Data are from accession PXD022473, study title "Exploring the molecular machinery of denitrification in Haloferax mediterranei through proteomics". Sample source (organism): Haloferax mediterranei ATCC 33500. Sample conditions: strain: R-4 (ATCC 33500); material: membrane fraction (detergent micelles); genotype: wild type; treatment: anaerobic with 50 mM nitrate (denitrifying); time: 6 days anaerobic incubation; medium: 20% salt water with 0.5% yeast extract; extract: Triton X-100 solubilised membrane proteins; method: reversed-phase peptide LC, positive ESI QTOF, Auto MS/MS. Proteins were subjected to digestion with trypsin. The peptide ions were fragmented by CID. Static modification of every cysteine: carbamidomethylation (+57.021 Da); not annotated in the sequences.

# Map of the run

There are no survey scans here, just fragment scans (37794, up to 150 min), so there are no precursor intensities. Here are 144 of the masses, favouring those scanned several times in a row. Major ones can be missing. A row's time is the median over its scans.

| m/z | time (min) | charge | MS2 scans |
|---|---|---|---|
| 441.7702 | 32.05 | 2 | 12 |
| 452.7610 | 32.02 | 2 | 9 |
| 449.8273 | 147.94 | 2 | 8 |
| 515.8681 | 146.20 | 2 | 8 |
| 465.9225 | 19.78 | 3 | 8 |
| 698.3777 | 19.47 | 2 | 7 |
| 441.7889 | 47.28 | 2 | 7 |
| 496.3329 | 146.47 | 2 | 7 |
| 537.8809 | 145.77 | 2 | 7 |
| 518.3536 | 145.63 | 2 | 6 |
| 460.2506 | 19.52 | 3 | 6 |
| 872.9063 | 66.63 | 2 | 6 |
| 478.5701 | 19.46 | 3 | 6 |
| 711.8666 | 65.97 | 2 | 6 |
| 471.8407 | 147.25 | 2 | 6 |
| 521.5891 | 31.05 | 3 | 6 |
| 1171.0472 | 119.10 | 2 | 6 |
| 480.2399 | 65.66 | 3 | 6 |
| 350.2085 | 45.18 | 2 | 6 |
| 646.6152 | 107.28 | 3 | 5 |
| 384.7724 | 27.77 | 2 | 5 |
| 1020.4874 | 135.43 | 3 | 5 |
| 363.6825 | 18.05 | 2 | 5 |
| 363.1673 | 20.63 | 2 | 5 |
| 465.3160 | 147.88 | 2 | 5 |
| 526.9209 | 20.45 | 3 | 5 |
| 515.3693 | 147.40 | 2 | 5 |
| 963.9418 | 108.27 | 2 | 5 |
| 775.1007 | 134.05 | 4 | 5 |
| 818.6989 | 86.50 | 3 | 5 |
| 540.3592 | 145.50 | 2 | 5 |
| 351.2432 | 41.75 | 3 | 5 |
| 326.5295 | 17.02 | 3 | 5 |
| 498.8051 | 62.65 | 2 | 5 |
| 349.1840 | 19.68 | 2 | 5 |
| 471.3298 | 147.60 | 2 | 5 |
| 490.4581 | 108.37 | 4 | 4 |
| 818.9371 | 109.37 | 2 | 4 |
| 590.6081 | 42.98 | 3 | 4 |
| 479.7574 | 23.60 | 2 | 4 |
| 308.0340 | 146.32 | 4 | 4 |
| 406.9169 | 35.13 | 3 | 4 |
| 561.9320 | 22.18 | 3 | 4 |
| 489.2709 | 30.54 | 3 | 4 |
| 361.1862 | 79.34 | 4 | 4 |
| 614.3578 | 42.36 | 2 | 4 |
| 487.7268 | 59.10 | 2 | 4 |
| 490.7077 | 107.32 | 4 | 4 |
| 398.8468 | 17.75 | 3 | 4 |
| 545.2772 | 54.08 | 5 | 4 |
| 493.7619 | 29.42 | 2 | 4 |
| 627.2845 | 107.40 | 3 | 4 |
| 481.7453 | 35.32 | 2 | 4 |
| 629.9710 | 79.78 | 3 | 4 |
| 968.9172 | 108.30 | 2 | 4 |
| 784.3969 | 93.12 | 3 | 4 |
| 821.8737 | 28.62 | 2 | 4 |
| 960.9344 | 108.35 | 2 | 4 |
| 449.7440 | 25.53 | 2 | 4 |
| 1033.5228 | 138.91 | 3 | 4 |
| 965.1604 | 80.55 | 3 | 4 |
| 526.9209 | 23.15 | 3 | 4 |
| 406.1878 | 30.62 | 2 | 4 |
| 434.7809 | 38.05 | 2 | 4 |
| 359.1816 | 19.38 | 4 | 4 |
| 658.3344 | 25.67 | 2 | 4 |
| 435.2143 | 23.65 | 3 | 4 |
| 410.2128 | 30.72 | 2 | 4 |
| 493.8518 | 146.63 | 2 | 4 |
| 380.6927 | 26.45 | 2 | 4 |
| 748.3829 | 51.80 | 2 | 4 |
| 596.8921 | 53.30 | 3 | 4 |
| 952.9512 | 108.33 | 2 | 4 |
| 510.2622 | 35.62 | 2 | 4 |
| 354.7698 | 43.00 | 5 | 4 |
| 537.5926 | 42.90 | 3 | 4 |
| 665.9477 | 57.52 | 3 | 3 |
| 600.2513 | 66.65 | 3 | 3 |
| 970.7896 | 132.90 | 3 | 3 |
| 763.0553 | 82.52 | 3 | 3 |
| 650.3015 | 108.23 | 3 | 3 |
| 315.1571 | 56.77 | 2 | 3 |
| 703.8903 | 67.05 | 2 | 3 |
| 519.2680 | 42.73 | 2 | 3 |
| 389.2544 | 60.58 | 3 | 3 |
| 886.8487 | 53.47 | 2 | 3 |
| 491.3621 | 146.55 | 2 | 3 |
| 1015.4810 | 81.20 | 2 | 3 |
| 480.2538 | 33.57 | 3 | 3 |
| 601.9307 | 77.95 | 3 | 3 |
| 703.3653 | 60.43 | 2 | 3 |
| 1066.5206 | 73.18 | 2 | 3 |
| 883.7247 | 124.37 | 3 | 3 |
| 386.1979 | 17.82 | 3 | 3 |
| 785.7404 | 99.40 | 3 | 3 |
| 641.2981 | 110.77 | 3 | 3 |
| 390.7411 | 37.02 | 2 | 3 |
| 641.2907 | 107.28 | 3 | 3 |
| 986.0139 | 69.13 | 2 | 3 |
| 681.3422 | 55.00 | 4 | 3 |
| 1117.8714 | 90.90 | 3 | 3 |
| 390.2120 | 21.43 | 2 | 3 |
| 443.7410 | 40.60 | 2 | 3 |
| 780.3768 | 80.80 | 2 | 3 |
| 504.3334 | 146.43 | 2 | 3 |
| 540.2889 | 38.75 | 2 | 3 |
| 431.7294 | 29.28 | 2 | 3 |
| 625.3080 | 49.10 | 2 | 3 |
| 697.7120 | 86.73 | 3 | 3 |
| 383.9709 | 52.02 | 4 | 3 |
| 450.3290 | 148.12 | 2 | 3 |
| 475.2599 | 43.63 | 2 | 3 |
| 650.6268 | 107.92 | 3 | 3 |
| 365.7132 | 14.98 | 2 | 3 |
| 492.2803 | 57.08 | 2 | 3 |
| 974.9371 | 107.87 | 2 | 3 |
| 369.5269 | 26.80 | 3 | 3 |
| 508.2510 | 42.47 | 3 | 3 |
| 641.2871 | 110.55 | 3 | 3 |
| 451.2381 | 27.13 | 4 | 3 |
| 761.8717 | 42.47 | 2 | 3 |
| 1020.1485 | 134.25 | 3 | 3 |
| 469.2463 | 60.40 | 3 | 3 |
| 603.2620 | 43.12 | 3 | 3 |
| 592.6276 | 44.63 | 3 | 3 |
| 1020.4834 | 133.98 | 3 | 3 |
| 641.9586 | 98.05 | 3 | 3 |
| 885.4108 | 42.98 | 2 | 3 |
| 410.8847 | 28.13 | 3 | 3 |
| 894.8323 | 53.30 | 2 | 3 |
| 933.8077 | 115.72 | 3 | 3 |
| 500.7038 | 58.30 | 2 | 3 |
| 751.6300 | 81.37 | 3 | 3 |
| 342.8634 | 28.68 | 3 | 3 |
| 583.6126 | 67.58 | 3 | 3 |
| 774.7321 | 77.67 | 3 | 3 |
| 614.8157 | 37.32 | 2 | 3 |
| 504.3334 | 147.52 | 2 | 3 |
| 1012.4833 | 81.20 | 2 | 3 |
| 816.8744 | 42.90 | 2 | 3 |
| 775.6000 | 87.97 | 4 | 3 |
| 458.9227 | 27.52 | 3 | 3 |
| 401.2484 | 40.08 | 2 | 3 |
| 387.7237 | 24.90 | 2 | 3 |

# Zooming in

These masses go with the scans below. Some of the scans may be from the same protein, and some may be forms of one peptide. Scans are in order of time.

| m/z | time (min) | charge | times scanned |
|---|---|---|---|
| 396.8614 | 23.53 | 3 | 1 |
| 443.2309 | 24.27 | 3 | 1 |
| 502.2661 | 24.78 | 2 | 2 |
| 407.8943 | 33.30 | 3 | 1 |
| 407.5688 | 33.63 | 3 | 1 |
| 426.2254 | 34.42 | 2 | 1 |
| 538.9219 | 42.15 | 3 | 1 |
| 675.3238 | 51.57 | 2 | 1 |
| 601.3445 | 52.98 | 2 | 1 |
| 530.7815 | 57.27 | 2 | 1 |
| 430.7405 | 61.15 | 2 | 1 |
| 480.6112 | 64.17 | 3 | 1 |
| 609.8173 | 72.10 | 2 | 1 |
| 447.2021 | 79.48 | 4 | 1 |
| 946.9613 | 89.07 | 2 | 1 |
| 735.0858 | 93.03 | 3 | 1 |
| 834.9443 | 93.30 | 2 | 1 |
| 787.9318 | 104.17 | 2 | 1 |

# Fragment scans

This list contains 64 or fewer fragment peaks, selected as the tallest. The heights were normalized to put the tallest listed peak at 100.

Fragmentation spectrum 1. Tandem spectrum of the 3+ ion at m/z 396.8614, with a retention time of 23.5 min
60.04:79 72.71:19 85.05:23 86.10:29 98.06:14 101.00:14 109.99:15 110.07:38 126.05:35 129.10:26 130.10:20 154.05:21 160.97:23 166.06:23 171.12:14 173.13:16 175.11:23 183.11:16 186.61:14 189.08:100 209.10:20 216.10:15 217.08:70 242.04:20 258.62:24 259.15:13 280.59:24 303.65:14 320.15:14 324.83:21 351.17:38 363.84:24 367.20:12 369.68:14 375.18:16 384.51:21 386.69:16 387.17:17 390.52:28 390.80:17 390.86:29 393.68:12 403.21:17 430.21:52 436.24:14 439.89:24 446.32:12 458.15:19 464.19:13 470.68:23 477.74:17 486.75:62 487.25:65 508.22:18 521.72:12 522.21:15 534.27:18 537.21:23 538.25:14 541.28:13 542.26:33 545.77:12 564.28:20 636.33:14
Top candidate: SELSAHEYPR [99%]
Fragment ions:
a1: 60.04
Imm-L/I: 86.10
Imm-H: 110.07
a2: 189.08
b2: 217.08
y5(2+): 351.17
y6(2+): 386.69
parent-H2O(3+): 390.86
y7(2+): 430.21
y8-H2O(2+): 477.74
y8(2+): 486.75
y8(2+) iso1: 487.25
y9-H2O(2+): 542.26
y4: 564.28

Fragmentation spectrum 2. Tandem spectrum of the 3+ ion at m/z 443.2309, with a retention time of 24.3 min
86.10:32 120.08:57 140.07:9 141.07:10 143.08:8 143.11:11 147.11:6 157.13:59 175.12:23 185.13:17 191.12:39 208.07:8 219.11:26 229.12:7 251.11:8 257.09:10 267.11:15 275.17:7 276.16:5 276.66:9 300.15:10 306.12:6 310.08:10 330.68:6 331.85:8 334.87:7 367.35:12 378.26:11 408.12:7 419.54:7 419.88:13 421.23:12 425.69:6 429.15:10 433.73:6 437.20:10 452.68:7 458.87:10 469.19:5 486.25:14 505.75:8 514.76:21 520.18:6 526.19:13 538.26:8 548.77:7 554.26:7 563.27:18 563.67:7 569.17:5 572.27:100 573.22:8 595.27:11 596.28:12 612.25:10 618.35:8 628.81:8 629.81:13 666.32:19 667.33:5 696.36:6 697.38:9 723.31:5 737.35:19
Top candidate: ALDGSHEGATLTR [90%]
Fragment ions:
Imm-L/I: 86.10
a2: 157.13
y1: 175.12
b2: 185.13
y12(3+): 419.54
y8-H2O(2+): 433.73
y9(2+): 486.25
y10-H2O(2+): 505.75
y10(2+): 514.76
y11-H2O(2+): 563.27
y11(2+): 572.27
y6: 618.35
y12(2+): 628.81

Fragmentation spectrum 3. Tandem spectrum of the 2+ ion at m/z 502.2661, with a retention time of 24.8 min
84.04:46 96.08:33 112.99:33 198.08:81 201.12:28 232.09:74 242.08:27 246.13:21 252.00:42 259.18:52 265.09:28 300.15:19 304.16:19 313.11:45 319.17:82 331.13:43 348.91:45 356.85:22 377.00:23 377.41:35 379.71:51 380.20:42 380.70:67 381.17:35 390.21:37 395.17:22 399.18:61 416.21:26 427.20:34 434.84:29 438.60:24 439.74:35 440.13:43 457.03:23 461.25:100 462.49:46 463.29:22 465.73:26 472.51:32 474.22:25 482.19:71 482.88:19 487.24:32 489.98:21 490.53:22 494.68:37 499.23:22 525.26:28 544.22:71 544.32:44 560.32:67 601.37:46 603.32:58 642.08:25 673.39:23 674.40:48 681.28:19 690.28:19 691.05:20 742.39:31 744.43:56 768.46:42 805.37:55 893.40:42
Top candidate: DGSALVAAGSR [99%]
Fragment ions:
a3: 232.09
b3-H2O: 242.08
b4-H2O: 313.11
y3: 319.17
b4: 331.13
y4: 390.21
y5: 461.25
y6: 560.32
y7: 673.39
y8: 744.43

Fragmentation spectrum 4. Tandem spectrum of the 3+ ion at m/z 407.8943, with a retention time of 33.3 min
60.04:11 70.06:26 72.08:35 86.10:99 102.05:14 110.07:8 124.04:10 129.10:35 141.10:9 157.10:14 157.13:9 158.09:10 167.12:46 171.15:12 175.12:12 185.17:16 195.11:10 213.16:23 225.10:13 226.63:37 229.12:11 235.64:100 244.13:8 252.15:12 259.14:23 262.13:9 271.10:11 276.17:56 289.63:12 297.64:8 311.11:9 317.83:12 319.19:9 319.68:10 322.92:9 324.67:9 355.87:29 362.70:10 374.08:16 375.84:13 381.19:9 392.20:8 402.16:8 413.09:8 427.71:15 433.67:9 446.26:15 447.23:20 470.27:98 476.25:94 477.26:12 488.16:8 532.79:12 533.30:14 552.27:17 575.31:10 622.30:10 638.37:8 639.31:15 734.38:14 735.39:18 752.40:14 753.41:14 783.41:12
Top candidate: GVLPAAHEATVR selected as M+1 [90%]
Fragment ions:
Imm-P: 70.06
Imm-V: 72.08
Imm-L/I: 86.10
Imm-E: 102.05
Imm-H: 110.07
a2: 129.10
b2: 157.10
y1-NH3: 158.09
y1: 175.12
y9(3+): 317.83
y7(2+): 392.20
y4: 446.26
y9(2+): 476.25
y10(2+): 532.79
y5: 575.31
y7: 783.41

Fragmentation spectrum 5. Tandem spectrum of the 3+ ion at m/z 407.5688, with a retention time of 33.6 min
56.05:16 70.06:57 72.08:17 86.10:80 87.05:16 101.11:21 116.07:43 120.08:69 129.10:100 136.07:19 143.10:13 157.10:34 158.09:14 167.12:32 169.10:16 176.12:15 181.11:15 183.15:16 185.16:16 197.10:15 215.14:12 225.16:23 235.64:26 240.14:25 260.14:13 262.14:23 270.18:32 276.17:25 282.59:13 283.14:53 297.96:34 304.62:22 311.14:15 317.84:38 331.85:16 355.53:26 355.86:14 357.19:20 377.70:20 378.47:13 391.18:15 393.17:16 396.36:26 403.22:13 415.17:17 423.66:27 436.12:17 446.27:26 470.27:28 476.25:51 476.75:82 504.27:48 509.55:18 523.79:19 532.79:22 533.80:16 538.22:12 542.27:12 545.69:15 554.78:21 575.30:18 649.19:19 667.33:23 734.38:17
Top candidate: GVLPAAHEATVR [85%]
Fragment ions:
Imm-P: 70.06
Imm-V: 72.08
Imm-L/I: 86.10
a2: 129.10
b2: 157.10
y1-NH3: 158.09
int(PAA): 240.14
b3: 270.18
y9(3+): 317.84
y10(3+): 355.53
y4: 446.27
y9(2+): 476.25
b11(2+): 523.79
y10(2+): 532.79
y5: 575.30

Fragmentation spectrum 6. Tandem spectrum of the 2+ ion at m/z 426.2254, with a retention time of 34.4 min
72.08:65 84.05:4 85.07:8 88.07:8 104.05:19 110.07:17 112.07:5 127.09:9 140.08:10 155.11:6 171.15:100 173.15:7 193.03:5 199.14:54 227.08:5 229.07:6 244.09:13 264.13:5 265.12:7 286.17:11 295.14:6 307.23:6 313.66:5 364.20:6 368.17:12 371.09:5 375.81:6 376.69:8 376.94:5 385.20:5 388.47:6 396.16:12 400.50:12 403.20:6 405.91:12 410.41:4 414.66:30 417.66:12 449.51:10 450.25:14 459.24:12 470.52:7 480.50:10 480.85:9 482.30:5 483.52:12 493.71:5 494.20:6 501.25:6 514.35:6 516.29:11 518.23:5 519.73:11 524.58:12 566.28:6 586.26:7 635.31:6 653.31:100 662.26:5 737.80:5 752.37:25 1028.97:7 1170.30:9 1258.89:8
Top candidate: VVSYMPR [80%]
Fragment ions:
Imm-V: 72.08
Imm-M: 104.05
a2: 171.15
b2: 199.14
b3: 286.17
y6-NH3(2+): 368.17
y6(2+): 376.69
y3-H2O: 385.20
y3: 403.20
y4: 566.28
y5: 653.31
y6: 752.37

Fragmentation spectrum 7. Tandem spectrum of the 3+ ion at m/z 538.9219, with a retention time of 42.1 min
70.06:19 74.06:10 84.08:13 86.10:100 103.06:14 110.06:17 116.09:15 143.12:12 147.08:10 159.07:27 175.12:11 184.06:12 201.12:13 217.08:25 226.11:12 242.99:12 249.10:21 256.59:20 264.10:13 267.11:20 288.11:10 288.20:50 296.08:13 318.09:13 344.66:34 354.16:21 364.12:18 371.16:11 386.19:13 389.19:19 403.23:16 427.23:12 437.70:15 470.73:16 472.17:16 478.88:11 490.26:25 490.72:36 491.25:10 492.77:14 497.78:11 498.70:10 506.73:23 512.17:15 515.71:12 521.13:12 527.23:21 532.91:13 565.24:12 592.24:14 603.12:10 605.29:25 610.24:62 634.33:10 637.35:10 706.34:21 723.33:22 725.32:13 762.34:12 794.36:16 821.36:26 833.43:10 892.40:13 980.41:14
Top candidate: EHEDVLADTDSDLR [90%]
Fragment ions:
Imm-T: 74.06
Imm-L/I: 86.10
y1: 175.12
int(DT): 217.08
b2-H2O: 249.10
b2: 267.11
y2: 288.20
y6-H2O(2+): 344.66
y3: 403.23
y8-H2O(2+): 437.70
y4: 490.26
parent-H2O(3+): 532.91
b5-H2O: 592.24
y5: 605.29
b5: 610.24
y6: 706.34
b6: 723.33
b7: 794.36
y7: 821.36
y8: 892.40

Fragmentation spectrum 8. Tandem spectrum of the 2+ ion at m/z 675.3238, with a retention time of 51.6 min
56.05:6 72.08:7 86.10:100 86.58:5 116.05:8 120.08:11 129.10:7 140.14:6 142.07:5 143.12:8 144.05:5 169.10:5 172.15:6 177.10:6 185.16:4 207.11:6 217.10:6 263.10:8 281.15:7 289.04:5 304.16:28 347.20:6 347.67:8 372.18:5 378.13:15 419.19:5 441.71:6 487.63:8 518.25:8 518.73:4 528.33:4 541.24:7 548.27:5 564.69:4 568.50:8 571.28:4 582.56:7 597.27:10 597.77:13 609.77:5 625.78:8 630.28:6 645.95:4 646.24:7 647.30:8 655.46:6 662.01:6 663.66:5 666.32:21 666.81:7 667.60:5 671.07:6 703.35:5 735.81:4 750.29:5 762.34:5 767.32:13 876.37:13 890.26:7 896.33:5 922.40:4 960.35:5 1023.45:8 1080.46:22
Top candidate: VGIGFNDEVDER [99%]
Fragment ions:
Imm-V: 72.08
Imm-L/I: 86.10
Imm-F: 120.08
y2: 304.16
y3: 419.19
y4: 518.25
b6-NH3: 571.28
y10(2+): 597.27
y11(2+): 625.78
y5-NH3: 630.28
y5: 647.30
parent-H2O(2+): 666.32
parent-NH3(2+): 666.81
b7: 703.35
y6: 762.34
y7: 876.37
y8: 1023.45
y9: 1080.46

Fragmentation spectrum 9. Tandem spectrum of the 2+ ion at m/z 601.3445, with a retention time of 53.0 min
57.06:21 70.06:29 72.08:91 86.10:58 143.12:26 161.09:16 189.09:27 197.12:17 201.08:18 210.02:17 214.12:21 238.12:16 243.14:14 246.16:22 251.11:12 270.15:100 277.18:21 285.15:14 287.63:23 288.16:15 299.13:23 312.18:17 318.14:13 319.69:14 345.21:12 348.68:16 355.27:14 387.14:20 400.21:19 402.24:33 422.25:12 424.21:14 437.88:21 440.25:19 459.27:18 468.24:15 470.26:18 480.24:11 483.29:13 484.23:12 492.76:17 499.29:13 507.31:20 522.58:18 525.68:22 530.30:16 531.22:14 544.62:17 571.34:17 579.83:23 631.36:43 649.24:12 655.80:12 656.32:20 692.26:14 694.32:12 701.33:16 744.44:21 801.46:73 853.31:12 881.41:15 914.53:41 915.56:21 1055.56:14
Top candidate: TSVIGITAGGVAR [90%]
Fragment ions:
Imm-V: 72.08
Imm-L/I: 86.10
a2: 161.09
b2: 189.09
int(GGV): 214.12
y2: 246.16
b3-H2O: 270.15
int(AGGV): 285.15
b3: 288.16
y4: 402.24
b5-H2O: 440.25
y5: 459.27
y11(2+): 507.31
y6: 530.30
b6: 571.34
y7: 631.36
y8: 744.44
y9: 801.46
y10: 914.53

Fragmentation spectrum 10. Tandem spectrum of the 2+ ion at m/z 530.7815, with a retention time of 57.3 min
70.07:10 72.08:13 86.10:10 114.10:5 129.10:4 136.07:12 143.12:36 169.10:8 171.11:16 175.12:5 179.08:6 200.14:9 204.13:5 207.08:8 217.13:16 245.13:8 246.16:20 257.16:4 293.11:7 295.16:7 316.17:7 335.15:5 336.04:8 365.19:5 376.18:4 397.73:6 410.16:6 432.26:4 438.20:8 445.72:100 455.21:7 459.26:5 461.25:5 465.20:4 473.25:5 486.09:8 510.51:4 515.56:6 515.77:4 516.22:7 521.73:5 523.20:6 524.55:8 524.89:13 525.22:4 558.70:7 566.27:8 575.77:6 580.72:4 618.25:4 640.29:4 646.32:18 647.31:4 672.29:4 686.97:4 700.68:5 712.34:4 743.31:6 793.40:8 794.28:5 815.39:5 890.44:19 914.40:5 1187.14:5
Top candidate: GIPFADVDAR [90%]
Fragment ions:
Imm-P: 70.07
Imm-V: 72.08
Imm-L/I: 86.10
a2: 143.12
b2: 171.11
y1: 175.12
y2: 246.16
y8(2+): 445.72
y6: 646.32
y7: 793.40
b8: 815.39
y8: 890.44

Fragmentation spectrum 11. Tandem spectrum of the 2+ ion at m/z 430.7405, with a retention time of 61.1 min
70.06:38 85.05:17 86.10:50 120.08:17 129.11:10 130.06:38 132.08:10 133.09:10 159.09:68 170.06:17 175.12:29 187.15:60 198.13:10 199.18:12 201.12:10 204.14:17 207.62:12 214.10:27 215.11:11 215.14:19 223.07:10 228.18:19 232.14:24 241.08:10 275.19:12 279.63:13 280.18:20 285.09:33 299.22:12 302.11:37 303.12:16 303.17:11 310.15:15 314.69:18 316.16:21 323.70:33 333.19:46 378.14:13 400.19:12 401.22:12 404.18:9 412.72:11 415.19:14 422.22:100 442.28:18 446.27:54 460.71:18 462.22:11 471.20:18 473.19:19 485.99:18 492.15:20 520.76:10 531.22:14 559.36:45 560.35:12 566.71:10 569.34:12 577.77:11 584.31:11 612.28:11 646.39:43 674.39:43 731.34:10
Top candidate: WDLLTGR [90%]
Fragment ions:
Imm-L/I: 86.10
Imm-R: 129.11
Imm-W: 159.09
y1: 175.12
y2: 232.14
y5(2+): 280.18
b2: 302.11
y3-NH3: 316.16
y3: 333.19
b3: 415.19
parent-NH3(2+): 422.22
y4: 446.27
y5: 559.36
y6: 674.39

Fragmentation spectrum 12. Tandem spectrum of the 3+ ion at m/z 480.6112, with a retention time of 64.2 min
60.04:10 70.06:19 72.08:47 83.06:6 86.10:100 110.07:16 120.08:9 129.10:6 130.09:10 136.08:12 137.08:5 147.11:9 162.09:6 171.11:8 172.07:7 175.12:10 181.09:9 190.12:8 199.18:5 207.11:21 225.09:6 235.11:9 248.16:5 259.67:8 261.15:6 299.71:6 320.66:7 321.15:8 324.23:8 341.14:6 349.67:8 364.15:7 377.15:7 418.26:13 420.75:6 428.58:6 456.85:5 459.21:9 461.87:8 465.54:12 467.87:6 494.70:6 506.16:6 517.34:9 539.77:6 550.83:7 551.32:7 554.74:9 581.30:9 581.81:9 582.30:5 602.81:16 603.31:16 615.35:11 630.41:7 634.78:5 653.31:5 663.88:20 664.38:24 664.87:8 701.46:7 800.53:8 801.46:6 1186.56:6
Top candidate: IPEHYVALVGTLK [99%]
Fragment ions:
Imm-P: 70.06
Imm-V: 72.08
Imm-L/I: 86.10
Imm-H: 110.07
y1-NH3: 130.09
Imm-Y: 136.08
y1: 147.11
b5(2+): 320.66
y4: 418.26
y5: 517.34
y10(2+): 550.83
b11-H2O(2+): 581.81
y11(2+): 615.35
y6: 630.41
y12(2+): 663.88
y12(2+) iso1: 664.38
y7: 701.46
y8: 800.53

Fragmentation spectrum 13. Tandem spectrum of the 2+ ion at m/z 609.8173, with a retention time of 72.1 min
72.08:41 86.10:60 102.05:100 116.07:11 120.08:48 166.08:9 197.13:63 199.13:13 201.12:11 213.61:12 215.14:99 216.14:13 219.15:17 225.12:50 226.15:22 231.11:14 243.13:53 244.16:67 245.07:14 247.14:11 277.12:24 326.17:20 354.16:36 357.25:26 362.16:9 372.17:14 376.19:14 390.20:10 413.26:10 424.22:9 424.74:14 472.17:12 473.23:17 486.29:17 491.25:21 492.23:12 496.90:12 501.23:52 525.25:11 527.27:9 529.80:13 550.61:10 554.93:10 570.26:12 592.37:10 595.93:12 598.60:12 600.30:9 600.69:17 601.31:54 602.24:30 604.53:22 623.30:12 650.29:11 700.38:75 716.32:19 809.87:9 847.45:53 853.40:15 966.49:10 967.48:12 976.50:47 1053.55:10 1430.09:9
Top candidate: EIEFVDELPK [99%]
Fragment ions:
Imm-V: 72.08
Imm-L/I: 86.10
a1: 102.05
Imm-F: 120.08
a2: 215.14
a2 iso1: 216.14
b2-H2O: 225.12
y2-H2O: 226.15
b2: 243.13
y2: 244.16
int(EF): 277.12
b3-H2O: 354.16
y3: 357.25
b3: 372.17
int(IEF): 390.20
y7(2+): 424.22
y4: 486.29
b4-H2O: 501.23
b5-H2O: 600.30
y5: 601.31
y6: 700.38
y7: 847.45
y8: 976.50

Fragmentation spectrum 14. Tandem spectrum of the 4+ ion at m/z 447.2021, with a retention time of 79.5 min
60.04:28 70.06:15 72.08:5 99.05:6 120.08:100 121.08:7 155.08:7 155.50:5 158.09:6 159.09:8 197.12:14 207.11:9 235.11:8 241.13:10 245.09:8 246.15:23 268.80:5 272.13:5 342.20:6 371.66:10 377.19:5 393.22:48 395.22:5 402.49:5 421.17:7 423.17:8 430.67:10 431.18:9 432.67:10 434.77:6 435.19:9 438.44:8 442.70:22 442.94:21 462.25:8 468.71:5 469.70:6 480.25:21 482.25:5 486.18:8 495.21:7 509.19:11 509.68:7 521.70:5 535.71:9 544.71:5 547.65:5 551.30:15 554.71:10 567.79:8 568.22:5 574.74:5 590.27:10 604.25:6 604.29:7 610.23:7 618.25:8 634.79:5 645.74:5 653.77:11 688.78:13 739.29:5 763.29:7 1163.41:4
Top candidate: no reliable match

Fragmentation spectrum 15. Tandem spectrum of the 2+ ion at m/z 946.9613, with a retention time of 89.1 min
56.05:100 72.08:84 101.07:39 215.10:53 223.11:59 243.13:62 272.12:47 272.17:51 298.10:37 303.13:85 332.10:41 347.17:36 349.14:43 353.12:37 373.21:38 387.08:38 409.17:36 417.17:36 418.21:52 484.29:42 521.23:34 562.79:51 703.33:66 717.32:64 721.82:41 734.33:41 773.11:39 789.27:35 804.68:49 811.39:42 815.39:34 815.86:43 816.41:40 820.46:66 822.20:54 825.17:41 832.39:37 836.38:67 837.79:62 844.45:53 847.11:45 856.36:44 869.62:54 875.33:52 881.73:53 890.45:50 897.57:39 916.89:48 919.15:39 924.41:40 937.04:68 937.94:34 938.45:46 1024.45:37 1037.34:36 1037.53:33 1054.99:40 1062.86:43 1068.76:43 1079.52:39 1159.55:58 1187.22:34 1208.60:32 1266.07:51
Top candidate: SSQFANVLDDLGVEAGDR [90%]
Fragment ions:
Imm-V: 72.08
b3: 303.13
y3: 347.17
y4: 418.21
b5: 521.23
y7: 703.33
b7-NH3: 717.32
b7: 734.33
y8: 816.41
parent-H2O(2+): 937.94
parent-NH3(2+): 938.45
y11: 1159.55

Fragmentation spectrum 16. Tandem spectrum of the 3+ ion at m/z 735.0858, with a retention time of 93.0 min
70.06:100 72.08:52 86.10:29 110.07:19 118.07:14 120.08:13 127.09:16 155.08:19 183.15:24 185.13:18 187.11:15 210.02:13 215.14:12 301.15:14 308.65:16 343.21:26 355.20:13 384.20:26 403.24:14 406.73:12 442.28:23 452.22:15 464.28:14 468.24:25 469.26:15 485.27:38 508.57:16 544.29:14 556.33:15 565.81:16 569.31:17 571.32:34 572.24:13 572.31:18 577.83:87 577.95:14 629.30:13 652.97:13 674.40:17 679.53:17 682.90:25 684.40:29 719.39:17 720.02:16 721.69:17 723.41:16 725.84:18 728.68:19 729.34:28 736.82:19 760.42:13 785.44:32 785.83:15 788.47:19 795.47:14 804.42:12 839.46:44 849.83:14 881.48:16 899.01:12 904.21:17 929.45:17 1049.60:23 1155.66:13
Top candidate: TGVNLSGPIPLPTK[Carbamyl]TLEVPAR [40%]
Fragment ions:
Imm-P: 70.06
Imm-V: 72.08
Imm-L/I: 86.10
int(TL): 215.14
y3: 343.21
int(LSGP): 355.20
y4: 442.28
b5-NH3: 468.24
b5: 485.27
y10-NH3(2+): 569.31
y5: 571.32
b6: 572.31
y10(2+): 577.83
y12(2+): 682.90
y6: 684.40
b15(2+): 760.42
y7: 785.44
b9: 839.46
b17(2+): 881.48
b11: 1049.60

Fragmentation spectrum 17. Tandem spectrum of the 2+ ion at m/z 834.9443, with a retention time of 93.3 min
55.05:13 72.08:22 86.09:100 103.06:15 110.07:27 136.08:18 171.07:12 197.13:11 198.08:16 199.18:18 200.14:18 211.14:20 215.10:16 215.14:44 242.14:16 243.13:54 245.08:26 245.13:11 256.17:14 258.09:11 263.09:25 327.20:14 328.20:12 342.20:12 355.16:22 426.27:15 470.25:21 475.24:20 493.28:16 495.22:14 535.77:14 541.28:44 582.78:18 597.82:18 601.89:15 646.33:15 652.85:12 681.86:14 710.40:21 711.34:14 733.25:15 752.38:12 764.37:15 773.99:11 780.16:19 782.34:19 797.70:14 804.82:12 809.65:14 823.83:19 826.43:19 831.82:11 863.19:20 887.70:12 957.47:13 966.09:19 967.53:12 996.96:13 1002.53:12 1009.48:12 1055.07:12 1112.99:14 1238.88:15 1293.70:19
Top candidate: VQVPNDVSIEIVLED [90%]
Fragment ions:
Imm-V: 72.08
Imm-L/I: 86.09
a2: 200.14
y2-H2O: 245.08
y2: 263.09
b3: 327.20
y4: 475.24
b7: 752.38
b12: 1293.70

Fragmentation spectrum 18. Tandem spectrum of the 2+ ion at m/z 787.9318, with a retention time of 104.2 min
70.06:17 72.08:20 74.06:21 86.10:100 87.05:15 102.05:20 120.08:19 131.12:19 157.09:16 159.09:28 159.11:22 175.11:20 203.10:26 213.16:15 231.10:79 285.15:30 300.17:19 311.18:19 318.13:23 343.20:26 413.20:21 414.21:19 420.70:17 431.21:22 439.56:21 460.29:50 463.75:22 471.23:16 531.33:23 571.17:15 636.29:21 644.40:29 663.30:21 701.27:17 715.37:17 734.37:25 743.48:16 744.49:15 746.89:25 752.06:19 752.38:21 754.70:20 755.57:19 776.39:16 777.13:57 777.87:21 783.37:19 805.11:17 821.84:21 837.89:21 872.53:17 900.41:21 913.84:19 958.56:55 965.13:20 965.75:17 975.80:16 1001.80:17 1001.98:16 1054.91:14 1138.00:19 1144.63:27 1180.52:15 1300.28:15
Top candidate: TESLWSQVLATAIR [99%]
Fragment ions:
Imm-V: 72.08
a1: 74.06
Imm-L/I: 86.10
Imm-E: 102.05
Imm-W: 159.09
y1: 175.11
a2: 203.10
b2: 231.10
b3: 318.13
b4-H2O: 413.20
b4: 431.21
y4: 460.29
y5: 531.33
y6: 644.40
y7: 743.48
y9: 958.56
y10: 1144.63

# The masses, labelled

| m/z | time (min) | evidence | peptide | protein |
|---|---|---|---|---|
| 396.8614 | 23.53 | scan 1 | SELSAHEYPR | Acyl-CoA synthetase (A0A059TWY6) |
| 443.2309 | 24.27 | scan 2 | ALDGSHEGATLTR | DUF3179 domain-containing protein (M0J5M0) |
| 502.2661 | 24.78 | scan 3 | DGSALVAAGSR | DUF3179 domain-containing protein (M0J5M0) |
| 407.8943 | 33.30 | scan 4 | GVLPAAHEATVR selected as M+1 | Archease domain-containing protein (M0IQW8) |
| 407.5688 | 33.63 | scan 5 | GVLPAAHEATVR | Archease domain-containing protein (M0IQW8) |
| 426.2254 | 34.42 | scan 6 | VVSYMPR (uncertain) | Acyl-CoA synthetase (A0A059TWY6), if the peptide is right |
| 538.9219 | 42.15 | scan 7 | EHEDVLADTDSDLR | Acyl-CoA synthetase (A0A059TWY6) |
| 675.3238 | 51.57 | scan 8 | VGIGFNDEVDER | DUF3179 domain-containing protein (M0J5M0) |
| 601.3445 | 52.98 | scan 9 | TSVIGITAGGVAR | DUF3179 domain-containing protein (M0J5M0) |
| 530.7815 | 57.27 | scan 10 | GIPFADVDAR | Archease domain-containing protein (M0IQW8) |
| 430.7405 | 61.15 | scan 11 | WDLLTGR | DUF3179 domain-containing protein (M0J5M0) |
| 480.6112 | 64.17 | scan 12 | IPEHYVALVGTLK | Acyl-CoA synthetase (A0A059TWY6) |
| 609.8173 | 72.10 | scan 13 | EIEFVDELPK | Acyl-CoA synthetase (A0A059TWY6) |
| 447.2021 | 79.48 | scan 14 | unlabelled | - |
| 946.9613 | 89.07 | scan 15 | SSQFANVLDDLGVEAGDR | Acyl-CoA synthetase (A0A059TWY6) |
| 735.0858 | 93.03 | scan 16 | TGVNLSGPIPLPTK[Carbamyl]TLEVPAR (only a guess) | rps10P, if the peptide is right |
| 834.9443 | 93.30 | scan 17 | VQVPNDVSIEIVLED | rps10P |
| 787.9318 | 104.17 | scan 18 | TESLWSQVLATAIR | DUF3179 domain-containing protein (M0J5M0) |

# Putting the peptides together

- Scans 1, 7, 12, 13 and 15: 5 peptides of Acyl-CoA synthetase (BM92_11500, A0A059TWY6). These scans cover residues 73-90, 98-110, 302-315 and 517-536 of its 555 residues. Scan 6 may belong here too.
- Scans 2, 3, 8, 9, 11 and 18: 6 peptides of DUF3179 domain-containing protein (C439_02117, M0J5M0). These scans cover residues 192-205, 267-278, 283-295 and 344-374 of its 398 residues.
- Scans 4, 5 and 10: 2 peptides of Archease domain-containing protein (C439_15394, M0IQW8). These scans cover residues 78-89 and 103-112 of its 139 residues.